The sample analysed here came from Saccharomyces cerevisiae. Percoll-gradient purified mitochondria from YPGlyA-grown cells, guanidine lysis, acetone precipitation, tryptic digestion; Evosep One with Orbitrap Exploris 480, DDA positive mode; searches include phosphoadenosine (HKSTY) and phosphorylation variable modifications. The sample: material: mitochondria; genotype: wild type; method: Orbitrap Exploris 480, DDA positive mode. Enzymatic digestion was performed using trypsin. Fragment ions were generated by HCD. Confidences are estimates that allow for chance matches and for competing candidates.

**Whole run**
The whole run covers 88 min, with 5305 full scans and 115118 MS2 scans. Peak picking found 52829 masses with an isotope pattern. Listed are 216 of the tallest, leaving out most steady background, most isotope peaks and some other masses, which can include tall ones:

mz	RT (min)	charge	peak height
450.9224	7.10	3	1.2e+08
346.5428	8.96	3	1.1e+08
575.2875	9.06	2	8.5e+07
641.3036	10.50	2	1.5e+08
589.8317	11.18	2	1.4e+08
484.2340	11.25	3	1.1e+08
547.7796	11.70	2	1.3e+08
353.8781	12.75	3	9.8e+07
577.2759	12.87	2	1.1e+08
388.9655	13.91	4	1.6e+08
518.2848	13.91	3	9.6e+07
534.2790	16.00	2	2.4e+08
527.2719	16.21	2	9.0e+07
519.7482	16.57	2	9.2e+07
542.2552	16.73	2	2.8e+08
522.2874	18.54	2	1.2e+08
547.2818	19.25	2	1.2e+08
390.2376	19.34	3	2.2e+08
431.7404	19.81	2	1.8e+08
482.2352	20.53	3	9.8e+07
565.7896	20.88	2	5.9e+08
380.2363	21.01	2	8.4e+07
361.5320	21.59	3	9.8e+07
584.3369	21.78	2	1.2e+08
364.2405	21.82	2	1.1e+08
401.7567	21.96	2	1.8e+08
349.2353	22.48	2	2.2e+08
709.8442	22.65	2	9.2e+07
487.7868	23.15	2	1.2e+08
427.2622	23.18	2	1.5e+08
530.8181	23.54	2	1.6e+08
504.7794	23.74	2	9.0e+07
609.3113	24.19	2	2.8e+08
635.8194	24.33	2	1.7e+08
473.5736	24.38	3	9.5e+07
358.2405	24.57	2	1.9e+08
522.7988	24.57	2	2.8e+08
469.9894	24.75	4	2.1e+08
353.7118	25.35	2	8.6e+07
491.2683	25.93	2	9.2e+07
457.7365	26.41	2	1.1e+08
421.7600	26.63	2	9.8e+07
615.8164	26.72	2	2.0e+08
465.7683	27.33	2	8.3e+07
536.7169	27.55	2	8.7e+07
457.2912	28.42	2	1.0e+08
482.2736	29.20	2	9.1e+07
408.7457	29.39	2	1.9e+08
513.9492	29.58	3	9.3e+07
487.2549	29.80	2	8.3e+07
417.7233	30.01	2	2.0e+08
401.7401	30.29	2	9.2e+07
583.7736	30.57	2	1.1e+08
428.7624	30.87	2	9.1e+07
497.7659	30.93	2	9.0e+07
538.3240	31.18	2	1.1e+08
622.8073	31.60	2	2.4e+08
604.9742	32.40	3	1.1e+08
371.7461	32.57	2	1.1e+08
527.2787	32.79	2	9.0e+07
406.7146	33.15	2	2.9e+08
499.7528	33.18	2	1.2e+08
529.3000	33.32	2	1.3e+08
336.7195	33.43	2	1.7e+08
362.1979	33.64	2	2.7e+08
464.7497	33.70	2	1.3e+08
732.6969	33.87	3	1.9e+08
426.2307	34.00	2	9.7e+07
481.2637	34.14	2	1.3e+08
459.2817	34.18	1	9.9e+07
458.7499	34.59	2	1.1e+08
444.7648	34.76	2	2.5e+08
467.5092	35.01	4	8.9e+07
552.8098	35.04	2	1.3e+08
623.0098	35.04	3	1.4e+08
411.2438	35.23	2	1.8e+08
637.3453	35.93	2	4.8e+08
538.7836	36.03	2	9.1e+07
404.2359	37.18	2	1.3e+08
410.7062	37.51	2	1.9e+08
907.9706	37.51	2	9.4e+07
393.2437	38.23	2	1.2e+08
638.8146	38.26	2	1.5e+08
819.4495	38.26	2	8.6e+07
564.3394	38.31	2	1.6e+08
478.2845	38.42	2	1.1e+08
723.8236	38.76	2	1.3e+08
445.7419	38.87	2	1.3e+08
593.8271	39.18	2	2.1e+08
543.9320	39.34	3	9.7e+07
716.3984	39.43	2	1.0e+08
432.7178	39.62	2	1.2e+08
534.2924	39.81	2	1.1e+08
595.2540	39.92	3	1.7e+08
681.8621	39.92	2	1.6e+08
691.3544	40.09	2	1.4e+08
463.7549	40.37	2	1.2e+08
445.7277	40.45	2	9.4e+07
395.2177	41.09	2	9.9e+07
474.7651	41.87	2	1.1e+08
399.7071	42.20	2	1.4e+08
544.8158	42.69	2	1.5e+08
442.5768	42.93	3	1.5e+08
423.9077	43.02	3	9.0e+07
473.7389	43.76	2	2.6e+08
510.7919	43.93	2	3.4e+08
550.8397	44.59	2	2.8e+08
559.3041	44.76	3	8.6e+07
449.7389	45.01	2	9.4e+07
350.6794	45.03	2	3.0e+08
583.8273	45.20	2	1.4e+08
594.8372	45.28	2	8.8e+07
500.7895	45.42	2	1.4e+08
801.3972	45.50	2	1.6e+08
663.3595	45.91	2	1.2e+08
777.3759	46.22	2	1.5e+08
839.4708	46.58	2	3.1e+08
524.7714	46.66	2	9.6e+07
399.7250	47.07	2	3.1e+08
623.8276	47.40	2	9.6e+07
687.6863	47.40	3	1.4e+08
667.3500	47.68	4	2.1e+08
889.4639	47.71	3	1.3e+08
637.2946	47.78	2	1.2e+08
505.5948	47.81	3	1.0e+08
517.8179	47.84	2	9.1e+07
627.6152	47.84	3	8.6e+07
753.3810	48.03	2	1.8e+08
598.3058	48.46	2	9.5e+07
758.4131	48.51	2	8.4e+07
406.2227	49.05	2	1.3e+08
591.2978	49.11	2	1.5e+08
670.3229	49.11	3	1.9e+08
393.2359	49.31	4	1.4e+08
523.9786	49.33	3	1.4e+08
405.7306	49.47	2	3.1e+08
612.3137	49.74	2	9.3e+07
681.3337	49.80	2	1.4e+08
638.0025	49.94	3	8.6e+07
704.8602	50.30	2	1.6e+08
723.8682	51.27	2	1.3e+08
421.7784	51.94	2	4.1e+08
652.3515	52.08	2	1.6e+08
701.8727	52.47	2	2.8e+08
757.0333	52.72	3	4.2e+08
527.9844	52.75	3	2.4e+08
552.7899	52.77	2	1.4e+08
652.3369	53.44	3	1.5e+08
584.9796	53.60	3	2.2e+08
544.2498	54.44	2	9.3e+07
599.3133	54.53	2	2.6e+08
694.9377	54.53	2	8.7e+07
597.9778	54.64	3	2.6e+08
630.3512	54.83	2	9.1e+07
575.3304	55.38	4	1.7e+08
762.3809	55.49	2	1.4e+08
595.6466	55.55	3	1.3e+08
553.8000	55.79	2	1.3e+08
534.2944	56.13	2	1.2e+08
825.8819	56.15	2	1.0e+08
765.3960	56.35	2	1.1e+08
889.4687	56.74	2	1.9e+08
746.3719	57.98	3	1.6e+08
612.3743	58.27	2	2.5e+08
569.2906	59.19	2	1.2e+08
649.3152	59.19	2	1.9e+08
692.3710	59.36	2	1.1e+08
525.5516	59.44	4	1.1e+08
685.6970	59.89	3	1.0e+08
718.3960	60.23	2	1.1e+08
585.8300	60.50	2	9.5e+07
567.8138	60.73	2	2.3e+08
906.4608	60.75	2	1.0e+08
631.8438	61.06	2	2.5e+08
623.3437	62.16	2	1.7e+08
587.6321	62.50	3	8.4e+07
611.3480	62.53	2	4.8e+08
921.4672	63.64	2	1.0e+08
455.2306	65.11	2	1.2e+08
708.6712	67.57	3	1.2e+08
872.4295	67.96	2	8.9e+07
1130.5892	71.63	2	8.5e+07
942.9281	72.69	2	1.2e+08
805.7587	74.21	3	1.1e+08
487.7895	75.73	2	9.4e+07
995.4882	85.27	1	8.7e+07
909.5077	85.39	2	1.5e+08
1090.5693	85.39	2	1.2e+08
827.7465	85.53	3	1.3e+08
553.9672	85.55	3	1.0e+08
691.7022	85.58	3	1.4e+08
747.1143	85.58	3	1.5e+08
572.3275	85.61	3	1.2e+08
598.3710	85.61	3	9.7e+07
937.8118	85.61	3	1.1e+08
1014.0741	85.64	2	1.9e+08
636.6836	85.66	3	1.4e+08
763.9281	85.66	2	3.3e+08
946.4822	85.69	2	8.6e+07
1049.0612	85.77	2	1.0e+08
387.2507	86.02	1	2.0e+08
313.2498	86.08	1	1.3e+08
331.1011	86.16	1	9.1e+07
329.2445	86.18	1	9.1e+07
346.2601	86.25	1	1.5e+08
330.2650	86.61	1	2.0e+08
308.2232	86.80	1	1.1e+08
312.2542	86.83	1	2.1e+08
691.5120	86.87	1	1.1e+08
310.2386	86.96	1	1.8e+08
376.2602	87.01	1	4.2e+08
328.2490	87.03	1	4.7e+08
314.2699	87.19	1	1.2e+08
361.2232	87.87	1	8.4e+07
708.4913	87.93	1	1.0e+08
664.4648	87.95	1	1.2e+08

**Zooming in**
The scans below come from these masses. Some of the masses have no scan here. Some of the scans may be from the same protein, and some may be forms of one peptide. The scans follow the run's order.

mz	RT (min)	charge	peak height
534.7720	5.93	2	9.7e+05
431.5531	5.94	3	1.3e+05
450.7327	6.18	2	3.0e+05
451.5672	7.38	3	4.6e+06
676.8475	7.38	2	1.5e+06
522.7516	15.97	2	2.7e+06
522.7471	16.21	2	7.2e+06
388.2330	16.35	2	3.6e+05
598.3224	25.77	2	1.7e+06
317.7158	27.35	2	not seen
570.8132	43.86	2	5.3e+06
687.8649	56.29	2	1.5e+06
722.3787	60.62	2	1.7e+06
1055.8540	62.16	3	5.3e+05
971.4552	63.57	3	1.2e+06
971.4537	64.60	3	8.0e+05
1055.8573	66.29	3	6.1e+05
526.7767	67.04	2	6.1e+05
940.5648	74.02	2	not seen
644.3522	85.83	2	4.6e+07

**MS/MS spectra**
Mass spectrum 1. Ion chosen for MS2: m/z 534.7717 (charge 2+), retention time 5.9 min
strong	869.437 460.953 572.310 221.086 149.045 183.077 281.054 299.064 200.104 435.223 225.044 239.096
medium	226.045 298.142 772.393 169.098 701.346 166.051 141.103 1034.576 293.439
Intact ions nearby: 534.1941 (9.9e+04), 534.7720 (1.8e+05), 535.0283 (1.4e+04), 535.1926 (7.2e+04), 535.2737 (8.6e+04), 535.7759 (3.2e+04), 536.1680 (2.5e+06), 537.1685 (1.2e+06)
Peptide matches:
  AQPAEPQAEK - probable
Protein: Dihydrolipoyllysine-residue acetyltransferase component of pyruvate dehydrogenase complex, mitochondrial (LAT1, P12695)
Peak labels: 869.437 -> y8, 572.310 -> y5, 183.077 -> b2-NH3, 200.104 -> b2, 435.223 -> y8(2+), 298.142 -> internal PAE, 772.393 -> y7, 169.098 -> internal PA, 701.346 -> y6, 141.103 -> internal PA-CO

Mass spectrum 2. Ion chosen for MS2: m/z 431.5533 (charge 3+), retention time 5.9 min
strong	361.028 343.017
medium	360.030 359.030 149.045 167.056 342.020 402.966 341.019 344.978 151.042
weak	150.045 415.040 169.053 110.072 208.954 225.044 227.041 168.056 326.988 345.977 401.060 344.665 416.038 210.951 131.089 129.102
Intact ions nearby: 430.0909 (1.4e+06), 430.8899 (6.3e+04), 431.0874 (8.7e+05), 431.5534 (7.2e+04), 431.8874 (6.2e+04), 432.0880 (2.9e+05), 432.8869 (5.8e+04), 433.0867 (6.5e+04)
Peptide matches:
  HGINHEYPPTK - uncertain
Protein: S-methyl-5'-thioadenosine phosphorylase (MEU1, Q07938), if the peptide is right
Peak labels: 110.072 -> immonium H, 344.665 -> b6(2+), 129.102 -> y1-H2O

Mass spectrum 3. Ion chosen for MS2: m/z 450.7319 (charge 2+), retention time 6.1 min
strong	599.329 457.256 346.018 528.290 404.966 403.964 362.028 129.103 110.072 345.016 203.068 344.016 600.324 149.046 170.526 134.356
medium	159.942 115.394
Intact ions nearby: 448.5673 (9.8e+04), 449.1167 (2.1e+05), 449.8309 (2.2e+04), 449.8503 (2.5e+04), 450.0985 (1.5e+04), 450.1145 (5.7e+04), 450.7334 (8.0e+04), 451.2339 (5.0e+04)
Peptide matches:
  SDVAAPQGR - secure
Protein: Dihydrolipoyllysine-residue acetyltransferase component of pyruvate dehydrogenase complex, mitochondrial (LAT1, P12695)
Peak labels: 599.329 -> y6, 457.256 -> y4, 528.290 -> y5, 203.068 -> b2

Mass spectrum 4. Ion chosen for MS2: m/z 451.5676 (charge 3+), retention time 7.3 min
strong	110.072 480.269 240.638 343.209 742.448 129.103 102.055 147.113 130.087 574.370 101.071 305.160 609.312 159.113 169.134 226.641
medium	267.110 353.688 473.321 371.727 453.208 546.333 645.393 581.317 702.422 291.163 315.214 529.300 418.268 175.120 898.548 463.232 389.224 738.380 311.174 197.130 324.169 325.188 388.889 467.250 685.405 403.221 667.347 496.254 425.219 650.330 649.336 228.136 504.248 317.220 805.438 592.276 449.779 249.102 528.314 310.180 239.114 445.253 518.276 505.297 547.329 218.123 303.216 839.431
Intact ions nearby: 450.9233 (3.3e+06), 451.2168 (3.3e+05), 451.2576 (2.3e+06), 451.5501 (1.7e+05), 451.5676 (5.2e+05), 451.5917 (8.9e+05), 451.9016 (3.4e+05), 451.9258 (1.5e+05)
Peptide matches:
  QSLNATANDKYK - probable
Protein: Dihydrolipoyllysine-residue acetyltransferase component of pyruvate dehydrogenase complex, mitochondrial (LAT1, P12695)
Peak labels: 129.103 -> y1-H2O, 147.113 -> y1, 130.087 -> y1-NH3, 101.071 -> a1, 738.380 -> y6, 311.174 -> b3-H2O, 667.347 -> y5, 496.254 -> b5-H2O, 425.219 -> b4-H2O, 650.330 -> y5-NH3, 649.336 -> y5-H2O, 504.248 -> y9-NH3(2+), 310.180 -> y2, 839.431 -> y7
Likely co-fragmented peptide: RSVHEPVQTGLK, 3+, precursor 450.92. Ions: 317.220 -> y3, 343.209 -> b3, 418.268 -> y4, 480.269 -> b4, 609.312 -> b5, 645.393 -> y6, 742.448 -> y7, 805.438 -> b7

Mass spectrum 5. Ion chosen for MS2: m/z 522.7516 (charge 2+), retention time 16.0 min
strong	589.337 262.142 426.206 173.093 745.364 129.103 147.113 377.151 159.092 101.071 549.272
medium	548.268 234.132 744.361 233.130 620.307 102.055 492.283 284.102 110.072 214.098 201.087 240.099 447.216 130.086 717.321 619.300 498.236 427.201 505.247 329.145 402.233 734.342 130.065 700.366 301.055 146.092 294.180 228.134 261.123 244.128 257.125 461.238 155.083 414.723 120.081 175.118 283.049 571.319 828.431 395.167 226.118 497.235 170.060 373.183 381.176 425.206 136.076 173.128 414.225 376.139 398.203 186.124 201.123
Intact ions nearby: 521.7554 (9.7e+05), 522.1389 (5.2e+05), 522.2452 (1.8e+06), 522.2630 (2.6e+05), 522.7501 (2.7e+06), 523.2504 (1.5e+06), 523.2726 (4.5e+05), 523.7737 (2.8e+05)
Peptide matches:
  [-17.0265]-QSLNATANDK - probable
Protein: Dihydrolipoyllysine-residue acetyltransferase component of pyruvate dehydrogenase complex, mitochondrial (LAT1, P12695)
Peak labels: 262.142 -> y2, 426.206 -> b4, 129.103 -> y1-H2O, 147.113 -> y1, 101.071 -> immonium Q, 548.268 -> y5, 447.216 -> y4, 130.086 -> y1-NH3, 619.300 -> y6, 244.128 -> y2-H2O, 828.431 -> y8-H2O, 497.235 -> b5, 398.203 -> a4

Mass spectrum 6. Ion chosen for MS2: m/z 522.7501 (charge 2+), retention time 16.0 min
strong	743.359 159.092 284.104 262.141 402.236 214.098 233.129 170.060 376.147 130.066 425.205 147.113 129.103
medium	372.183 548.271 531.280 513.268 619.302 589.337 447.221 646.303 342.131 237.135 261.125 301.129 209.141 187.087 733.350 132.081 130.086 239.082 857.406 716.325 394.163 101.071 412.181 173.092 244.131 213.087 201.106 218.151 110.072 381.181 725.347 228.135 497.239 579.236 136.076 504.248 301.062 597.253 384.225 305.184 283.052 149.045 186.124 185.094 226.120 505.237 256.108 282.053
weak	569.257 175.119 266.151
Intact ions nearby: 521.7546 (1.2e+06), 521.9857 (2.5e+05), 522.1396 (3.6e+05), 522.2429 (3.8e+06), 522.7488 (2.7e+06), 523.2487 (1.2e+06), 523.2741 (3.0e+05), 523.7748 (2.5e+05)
Peptide matches:
  WNPDEPSAK at M+1 - probable
Protein: Succinate dehydrogenase [ubiquinone] iron-sulfur subunit, mitochondrial (SDH2, P21801)
Peak labels: 743.359 -> y7, 159.092 -> immonium W, 284.104 -> b2-NH3, 402.236 -> y4, 147.113 -> y1, 129.103 -> y1-H2O, 372.183 -> y7(2+), 531.280 -> y5, 513.268 -> y5-H2O, 646.303 -> y6, 342.131 -> internal PDE, 301.129 -> b2, 130.086 -> y1-NH3, 857.406 -> y8, 213.087 -> internal PD, 218.151 -> y2, 725.347 -> y7-H2O, 597.253 -> internal PDEPSA, 384.225 -> y4-H2O, 305.184 -> y3, 185.094 -> internal PS
Likely co-fragmented peptide: [-17.0265]-QSLNATANDK, 2+, precursor 522.75. Ions: 262.141 -> y2, 447.221 -> y4, 497.239 -> b5, 548.271 -> y5, 619.302 -> y6, 733.350 -> y7

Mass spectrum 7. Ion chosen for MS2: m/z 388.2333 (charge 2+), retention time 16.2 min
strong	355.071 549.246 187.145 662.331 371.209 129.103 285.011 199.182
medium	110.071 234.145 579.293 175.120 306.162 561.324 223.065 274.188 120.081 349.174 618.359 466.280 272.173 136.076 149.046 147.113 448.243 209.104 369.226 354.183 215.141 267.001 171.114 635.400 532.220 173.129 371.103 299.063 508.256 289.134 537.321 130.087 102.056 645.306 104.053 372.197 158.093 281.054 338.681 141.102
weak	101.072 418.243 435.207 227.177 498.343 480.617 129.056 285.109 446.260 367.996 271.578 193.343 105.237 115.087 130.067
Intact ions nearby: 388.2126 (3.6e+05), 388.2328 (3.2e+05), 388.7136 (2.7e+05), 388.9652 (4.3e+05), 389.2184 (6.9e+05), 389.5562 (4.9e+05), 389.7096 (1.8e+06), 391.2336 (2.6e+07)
Peptide matches:
  TILVDSK - secure
Protein: ATPase expression protein 1, mitochondrial (AEP1, P32493)
Peak labels: 187.145 -> a2, 129.103 -> y1-H2O, 234.145 -> y2, 561.324 -> y5, 349.174 -> y3, 147.113 -> y1, 448.243 -> y4, 215.141 -> b2, 130.087 -> y1-NH3

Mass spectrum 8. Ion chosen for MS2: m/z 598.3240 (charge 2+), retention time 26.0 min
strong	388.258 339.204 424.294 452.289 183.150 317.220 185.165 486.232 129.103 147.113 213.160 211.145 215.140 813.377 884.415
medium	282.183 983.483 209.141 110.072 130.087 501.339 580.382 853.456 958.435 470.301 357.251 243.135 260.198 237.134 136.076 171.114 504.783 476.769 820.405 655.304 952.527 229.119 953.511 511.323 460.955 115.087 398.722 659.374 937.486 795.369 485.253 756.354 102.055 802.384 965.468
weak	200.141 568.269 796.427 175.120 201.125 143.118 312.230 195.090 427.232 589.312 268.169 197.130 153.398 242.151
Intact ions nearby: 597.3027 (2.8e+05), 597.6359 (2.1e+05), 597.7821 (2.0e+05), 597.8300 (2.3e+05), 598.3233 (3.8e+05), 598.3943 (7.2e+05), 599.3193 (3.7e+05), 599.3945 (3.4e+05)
Peptide matches: no confident match

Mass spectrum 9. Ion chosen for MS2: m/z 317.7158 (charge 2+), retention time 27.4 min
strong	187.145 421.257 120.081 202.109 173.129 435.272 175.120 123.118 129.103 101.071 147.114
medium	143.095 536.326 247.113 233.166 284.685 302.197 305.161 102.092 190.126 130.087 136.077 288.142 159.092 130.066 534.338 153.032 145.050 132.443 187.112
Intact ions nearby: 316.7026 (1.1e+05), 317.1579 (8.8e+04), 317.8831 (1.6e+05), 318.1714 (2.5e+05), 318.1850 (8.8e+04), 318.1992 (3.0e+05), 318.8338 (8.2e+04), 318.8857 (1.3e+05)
Peptide matches: no confident match

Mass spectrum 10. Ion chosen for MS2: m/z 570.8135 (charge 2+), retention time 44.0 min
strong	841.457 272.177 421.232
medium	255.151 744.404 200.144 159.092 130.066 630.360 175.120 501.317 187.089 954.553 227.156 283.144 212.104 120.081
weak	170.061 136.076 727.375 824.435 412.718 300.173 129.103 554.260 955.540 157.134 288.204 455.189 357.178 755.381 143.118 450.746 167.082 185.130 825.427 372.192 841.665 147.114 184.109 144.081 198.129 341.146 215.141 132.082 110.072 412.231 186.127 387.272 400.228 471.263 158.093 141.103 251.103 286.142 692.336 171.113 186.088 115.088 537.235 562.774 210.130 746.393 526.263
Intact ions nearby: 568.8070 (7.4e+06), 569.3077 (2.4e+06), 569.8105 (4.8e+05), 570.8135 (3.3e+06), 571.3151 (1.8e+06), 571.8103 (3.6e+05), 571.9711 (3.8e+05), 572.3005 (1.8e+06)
Peptide matches:
  WLPNENVIR - secure
Protein: Dihydrolipoyllysine-residue acetyltransferase component of pyruvate dehydrogenase complex, mitochondrial (LAT1, P12695)
Peak labels: 841.457 -> y7, 272.177 -> a2, 421.232 -> y7(2+), 744.404 -> y6, 159.092 -> immonium W, 630.360 -> y5, 175.120 -> y1, 501.317 -> y4, 212.104 -> internal PN, 727.375 -> y6-NH3, 824.435 -> y7-NH3, 412.718 -> y7-NH3(2+), 300.173 -> b2, 554.260 -> internal PNENV, 288.204 -> y2, 455.189 -> internal PNEN, 184.109 -> internal PN-CO, 341.146 -> internal PNE, 412.231 -> y7-H2O(2+), 387.272 -> y3, 158.093 -> y1-NH3

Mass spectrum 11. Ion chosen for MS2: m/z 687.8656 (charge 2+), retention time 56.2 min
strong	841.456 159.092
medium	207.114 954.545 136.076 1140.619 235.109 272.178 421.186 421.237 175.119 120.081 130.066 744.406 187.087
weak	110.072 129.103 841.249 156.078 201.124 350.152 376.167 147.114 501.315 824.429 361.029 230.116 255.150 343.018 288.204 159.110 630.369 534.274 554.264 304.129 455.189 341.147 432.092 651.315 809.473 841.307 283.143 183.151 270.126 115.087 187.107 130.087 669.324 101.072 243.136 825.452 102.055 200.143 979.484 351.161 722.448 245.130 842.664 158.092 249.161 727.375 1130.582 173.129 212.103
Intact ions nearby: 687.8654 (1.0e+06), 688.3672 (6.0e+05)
Relative to scan 10, this peptide measures about 234.10 Da heavier. Shared peaks include that scan's y1, y2, y4, y5, y6, y7 and y7(2+). Shifted by that mass: scan 10's b2 to 534.274 (b4 here).
Peptide matches:
  AYWLPNENVIR - secure
Protein: Dihydrolipoyllysine-residue acetyltransferase component of pyruvate dehydrogenase complex, mitochondrial (LAT1, P12695)
Peak labels: 841.456 -> y7, 159.092 -> immonium W, 207.114 -> a2, 954.545 -> y8, 136.076 -> immonium Y, 1140.619 -> y9, 235.109 -> b2, 421.186 -> b3, 421.237 -> y7(2+), 175.119 -> y1, 744.406 -> y6, 350.152 -> internal YW, 501.315 -> y4, 824.429 -> y7-NH3, 288.204 -> y2, 630.369 -> y5, 534.274 -> b4, 455.189 -> internal PNEN, 341.147 -> internal PNE, 102.055 -> immonium E, 158.092 -> y1-NH3, 727.375 -> y6-NH3, 212.103 -> internal PN

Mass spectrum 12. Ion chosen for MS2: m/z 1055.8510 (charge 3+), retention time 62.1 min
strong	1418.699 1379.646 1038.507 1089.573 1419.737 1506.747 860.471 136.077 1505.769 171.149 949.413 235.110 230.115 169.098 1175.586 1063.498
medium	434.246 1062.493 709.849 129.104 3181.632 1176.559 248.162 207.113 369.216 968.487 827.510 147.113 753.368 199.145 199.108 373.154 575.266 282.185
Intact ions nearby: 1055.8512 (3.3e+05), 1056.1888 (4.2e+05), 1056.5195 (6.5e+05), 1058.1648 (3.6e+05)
Peptide matches:
  YASYPEHTIIGM[+15.9949]PALSPTMTQGNLAAWTK - probable
Protein: Dihydrolipoyllysine-residue acetyltransferase component of pyruvate dehydrogenase complex, mitochondrial (LAT1, P12695)
Peak labels: 1418.699 -> y13, 1379.646 -> b12, 1089.573 -> y10, 860.471 -> y8, 136.077 -> immonium Y, 1505.769 -> y14, 949.413 -> b8, 235.110 -> b2, 230.115 -> internal TQ, 169.098 -> internal PA, 1175.586 -> b10, 1063.498 -> b9 iso1, 434.246 -> y3, 1062.493 -> b9, 709.849 -> y13(2+), 129.104 -> y1-H2O, 248.162 -> y2, 207.113 -> a2, 369.216 -> internal PALS, 147.113 -> y1, 753.368 -> y14(2+), 199.108 -> internal PT, 373.154 -> internal GM[+15.9949]PA, 282.185 -> internal PAL

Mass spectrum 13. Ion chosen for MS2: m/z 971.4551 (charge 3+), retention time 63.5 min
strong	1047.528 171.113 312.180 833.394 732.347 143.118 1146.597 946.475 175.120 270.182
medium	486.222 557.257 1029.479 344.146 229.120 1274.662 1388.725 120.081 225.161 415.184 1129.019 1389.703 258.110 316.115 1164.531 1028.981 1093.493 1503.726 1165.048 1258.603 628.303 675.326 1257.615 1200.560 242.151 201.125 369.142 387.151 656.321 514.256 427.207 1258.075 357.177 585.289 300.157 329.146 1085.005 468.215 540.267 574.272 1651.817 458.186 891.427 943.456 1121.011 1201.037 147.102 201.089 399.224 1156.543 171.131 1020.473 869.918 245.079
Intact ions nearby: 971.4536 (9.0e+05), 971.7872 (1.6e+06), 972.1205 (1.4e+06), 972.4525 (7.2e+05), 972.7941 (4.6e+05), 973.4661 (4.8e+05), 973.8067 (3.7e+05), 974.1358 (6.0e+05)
Peptide matches:
  VAVEDAAAENGFSFDN[+0.9840]QVTITGTFDHR - uncertain
  VAVEDAAAEN[+0.9840]GFSFDNQVTITGTFDHR - uncertain
Localization is not certain.
Protein: Dihydrolipoyllysine-residue acetyltransferase component of pyruvate dehydrogenase complex, mitochondrial (LAT1, P12695)
Peak labels (top candidate): 1047.528 -> y9, 171.113 -> b2, 312.180 -> y2, 833.394 -> y7, 732.347 -> y6, 143.118 -> a2, 1146.597 -> y10, 946.475 -> y8, 175.120 -> y1, 270.182 -> b3, 557.257 -> y4-NH3, 1029.479 -> y18(2+) iso1, 344.146 -> internal VED, 229.120 -> internal VE, 1274.662 -> y11, 120.081 -> immonium F, 415.184 -> internal AVED, 1129.019 -> y20(2+), 1389.703 -> y12, 258.110 -> internal DAA, 316.115 -> internal EDA, 1164.531 -> y21(2+), 1028.981 -> y18(2+), 1093.493 -> y19(2+), 675.326 -> y5, 1257.615 -> y11-NH3, 201.125 -> internal VT, 387.151 -> internal EDAA, 656.321 -> b7, 514.256 -> b5, 427.207 -> y3, 585.289 -> b6, 300.157 -> internal AVE, 329.146 -> internal DAAA, 1085.005 -> y19-NH3(2+), 574.272 -> y4, 943.456 -> y16(2+), 201.089 -> internal AE, 399.224 -> b4, 1156.543 -> b12-H2O, 1020.473 -> y18-NH3(2+), 869.918 -> y15(2+), 245.079 -> internal ED

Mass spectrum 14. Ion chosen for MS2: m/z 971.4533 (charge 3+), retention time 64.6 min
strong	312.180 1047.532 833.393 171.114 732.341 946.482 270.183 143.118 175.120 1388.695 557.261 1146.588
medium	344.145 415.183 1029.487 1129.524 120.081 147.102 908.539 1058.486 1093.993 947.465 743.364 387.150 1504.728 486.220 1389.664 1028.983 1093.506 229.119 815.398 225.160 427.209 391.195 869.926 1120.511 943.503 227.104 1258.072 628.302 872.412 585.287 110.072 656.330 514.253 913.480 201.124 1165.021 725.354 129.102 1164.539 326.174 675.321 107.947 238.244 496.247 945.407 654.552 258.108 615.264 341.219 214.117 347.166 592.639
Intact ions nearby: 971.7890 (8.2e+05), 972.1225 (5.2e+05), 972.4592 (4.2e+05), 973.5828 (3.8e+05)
Peptide matches:
  VAVEDAAAEN[+0.9840]GFSFDNQVTITGTFDHR - uncertain
  VAVEDAAAENGFSFDN[+0.9840]QVTITGTFDHR - outside chance
Localization is not certain.
Protein: Dihydrolipoyllysine-residue acetyltransferase component of pyruvate dehydrogenase complex, mitochondrial (LAT1, P12695)
Peak labels (top candidate): 312.180 -> y2, 1047.532 -> y9, 833.393 -> y7, 171.114 -> b2, 732.341 -> y6, 946.482 -> y8, 270.183 -> b3, 143.118 -> a2, 175.120 -> y1, 1388.695 -> y12, 557.261 -> y4-NH3, 1146.588 -> y10, 344.145 -> internal VED, 415.183 -> internal AVED, 1029.487 -> y18(2+) iso1, 120.081 -> immonium F, 743.364 -> y13-H2O(2+), 387.150 -> internal EDAA, 1028.983 -> y18(2+), 1093.506 -> y19(2+), 229.119 -> internal VE, 815.398 -> y7-H2O, 427.209 -> y3, 1120.511 -> y20-NH3(2+), 585.287 -> b6, 110.072 -> immonium H, 656.330 -> b7, 514.253 -> b5, 201.124 -> internal VT, 1164.539 -> y21(2+), 675.321 -> y5, 496.247 -> b5-H2O, 258.108 -> internal DAA

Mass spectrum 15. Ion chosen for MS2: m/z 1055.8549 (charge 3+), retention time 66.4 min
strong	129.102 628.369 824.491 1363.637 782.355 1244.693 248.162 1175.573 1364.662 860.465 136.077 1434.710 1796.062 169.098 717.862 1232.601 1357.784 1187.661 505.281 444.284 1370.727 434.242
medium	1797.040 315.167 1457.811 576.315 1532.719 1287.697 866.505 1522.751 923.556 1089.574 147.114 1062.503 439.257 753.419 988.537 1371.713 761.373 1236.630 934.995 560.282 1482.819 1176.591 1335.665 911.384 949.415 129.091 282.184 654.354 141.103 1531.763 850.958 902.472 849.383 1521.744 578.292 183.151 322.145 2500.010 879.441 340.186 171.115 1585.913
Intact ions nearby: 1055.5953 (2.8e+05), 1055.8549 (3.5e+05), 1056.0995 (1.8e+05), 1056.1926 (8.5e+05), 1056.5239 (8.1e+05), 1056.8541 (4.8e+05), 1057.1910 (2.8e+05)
Same precursor as scan 12, but 4 min later. A modification may sit on another residue here, which would move the fragments between the two sites. Shared peaks include that scan's b8, b9, b10, y1, y2, y3, y8 and y10.
Peptide matches:
  YASYPEHTIIGMPALSPTM[+15.9949]TQGNLAAWTK - secure
Protein: Dihydrolipoyllysine-residue acetyltransferase component of pyruvate dehydrogenase complex, mitochondrial (LAT1, P12695)
Peak labels: 129.102 -> y1-H2O, 1363.637 -> b12, 248.162 -> y2, 1175.573 -> b10, 860.465 -> y8, 136.077 -> immonium Y, 1434.710 -> y13, 717.862 -> y13(2+), 1232.601 -> b11, 505.281 -> y4, 434.242 -> y3, 576.315 -> y5, 1522.751 -> y14 iso1, 1089.574 -> y10, 147.114 -> y1, 1062.503 -> b9, 988.537 -> y9, 761.373 -> y14(2+), 1236.630 -> y11, 949.415 -> b8, 282.184 -> internal PAL, 1531.763 -> b14, 1521.744 -> y14, 322.145 -> b3

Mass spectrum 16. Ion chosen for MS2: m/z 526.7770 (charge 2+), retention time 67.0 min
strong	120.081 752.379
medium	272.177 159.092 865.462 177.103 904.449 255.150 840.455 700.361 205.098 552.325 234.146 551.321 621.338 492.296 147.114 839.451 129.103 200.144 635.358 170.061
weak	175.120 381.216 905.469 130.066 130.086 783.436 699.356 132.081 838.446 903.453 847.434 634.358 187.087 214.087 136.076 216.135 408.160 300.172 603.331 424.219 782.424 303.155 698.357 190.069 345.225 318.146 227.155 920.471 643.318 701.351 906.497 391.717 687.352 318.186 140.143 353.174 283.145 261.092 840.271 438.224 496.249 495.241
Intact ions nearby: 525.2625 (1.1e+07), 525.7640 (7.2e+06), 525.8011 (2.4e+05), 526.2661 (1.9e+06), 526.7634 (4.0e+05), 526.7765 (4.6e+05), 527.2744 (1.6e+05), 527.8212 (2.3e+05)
Peptide matches:
  WLMEFVAR at M+1 - secure
Protein: ATPase expression protein 1, mitochondrial (AEP1, P32493)
Peak labels: 120.081 -> immonium F, 752.379 -> y6, 272.177 -> a2, 159.092 -> immonium W, 865.462 -> y7, 621.338 -> y5, 492.296 -> y4, 175.120 -> y1, 408.160 -> internal MEF, 300.172 -> b2, 603.331 -> y5-H2O, 345.225 -> y3, 261.092 -> internal ME

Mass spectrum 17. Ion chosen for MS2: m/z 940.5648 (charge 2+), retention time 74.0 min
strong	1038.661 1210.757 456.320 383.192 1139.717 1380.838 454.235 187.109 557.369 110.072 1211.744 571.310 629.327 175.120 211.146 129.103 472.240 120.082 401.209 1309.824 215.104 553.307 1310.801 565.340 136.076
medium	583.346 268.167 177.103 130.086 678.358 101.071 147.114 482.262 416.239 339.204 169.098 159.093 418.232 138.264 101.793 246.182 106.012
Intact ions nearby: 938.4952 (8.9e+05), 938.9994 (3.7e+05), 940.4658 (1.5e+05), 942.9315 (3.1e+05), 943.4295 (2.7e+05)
Peptide matches:
  VDVSVAVATPTGLLTPIVK - secure
Protein: Dihydrolipoyllysine-residue acetyltransferase component of pyruvate dehydrogenase complex, mitochondrial (LAT1, P12695)
Peak labels: 1038.661 -> y10, 1210.757 -> y12, 456.320 -> y4, 383.192 -> b4-H2O, 1139.717 -> y11, 1380.838 -> y14, 187.109 -> a2, 557.369 -> y5, 571.310 -> b6, 211.146 -> internal PI, 129.103 -> y1-H2O, 401.209 -> b4, 1309.824 -> y13, 215.104 -> b2, 553.307 -> b6-H2O, 583.346 -> internal PTGLLT, 130.086 -> y1-NH3, 147.114 -> y1, 482.262 -> b5-H2O, 246.182 -> y2

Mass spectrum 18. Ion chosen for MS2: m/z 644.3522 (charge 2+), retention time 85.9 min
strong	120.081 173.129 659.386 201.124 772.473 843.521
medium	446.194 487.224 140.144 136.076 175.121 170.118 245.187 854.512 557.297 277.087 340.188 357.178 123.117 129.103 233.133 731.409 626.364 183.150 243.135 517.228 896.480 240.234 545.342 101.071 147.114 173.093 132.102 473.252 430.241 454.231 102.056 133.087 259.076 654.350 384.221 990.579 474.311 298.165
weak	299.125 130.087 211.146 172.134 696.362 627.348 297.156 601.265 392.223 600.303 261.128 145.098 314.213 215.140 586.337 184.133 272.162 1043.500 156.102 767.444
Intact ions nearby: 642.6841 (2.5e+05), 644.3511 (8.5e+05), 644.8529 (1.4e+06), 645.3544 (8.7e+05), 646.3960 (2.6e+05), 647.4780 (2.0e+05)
Peptide matches:
  TVIENPLEM[+15.9949]LL - secure
Protein: Dihydrolipoyllysine-residue acetyltransferase component of pyruvate dehydrogenase complex, mitochondrial (LAT1, P12695)
Peak labels: 173.129 -> a2, 201.124 -> b2, 487.224 -> internal PLEM[+15.9949], 245.187 -> y2, 557.297 -> b5, 340.188 -> internal PLE, 357.178 -> internal IEN, 731.409 -> y6, 896.480 -> b8, 132.102 -> y1, 454.231 -> internal IENP, 102.056 -> immonium E, 654.350 -> b6, 392.223 -> y3, 314.213 -> b3, 1043.500 -> b9, 767.444 -> b7

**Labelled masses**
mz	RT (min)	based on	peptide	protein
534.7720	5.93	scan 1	AQPAEPQAEK	LAT1
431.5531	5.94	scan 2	HGINHEYPPTK (uncertain)	MEU1, if the peptide is right
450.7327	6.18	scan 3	SDVAAPQGR	LAT1
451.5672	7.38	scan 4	QSLNATANDKYK	LAT1
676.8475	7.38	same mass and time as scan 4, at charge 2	QSLNATANDKYK	LAT1
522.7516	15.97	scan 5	[-17.0265]-QSLNATANDK	LAT1
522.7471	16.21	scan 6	WNPDEPSAK at M+1	SDH2
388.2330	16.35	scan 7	TILVDSK	AEP1
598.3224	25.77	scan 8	unlabelled	-
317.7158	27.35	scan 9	unlabelled	-
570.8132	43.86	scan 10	WLPNENVIR	LAT1
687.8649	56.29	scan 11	AYWLPNENVIR	LAT1
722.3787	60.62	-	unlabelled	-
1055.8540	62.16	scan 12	YASYPEHTIIGM[+15.9949]PALSPTMTQGNLAAWTK	LAT1
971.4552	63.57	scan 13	VAVEDAAAENGFSFDN[+0.9840]QVTITGTFDHR (site uncertain)	LAT1
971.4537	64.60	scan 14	VAVEDAAAEN[+0.9840]GFSFDNQVTITGTFDHR (site uncertain)	LAT1
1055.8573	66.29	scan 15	YASYPEHTIIGMPALSPTM[+15.9949]TQGNLAAWTK	LAT1
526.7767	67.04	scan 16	WLMEFVAR at M+1	AEP1
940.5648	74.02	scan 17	VDVSVAVATPTGLLTPIVK	LAT1
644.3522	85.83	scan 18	TVIENPLEM[+15.9949]LL	LAT1

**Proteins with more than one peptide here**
- Scans 1, 3, 4, 5, 10, 11, 12, 13, 14, 15, 17 and 18: 10 peptides of Dihydrolipoyllysine-residue acetyltransferase component of pyruvate dehydrogenase complex, mitochondrial (LAT1, P12695). These scans cover residues 28-56, 137-146, 165-173, 293-304, 327-337, 342-360, 430-456 and 472-482 of its 482 residues.
- Scans 7 and 16: 2 peptides of ATPase expression protein 1, mitochondrial (AEP1, P32493). These scans cover residues 96-102 and 114-121 of its 518 residues.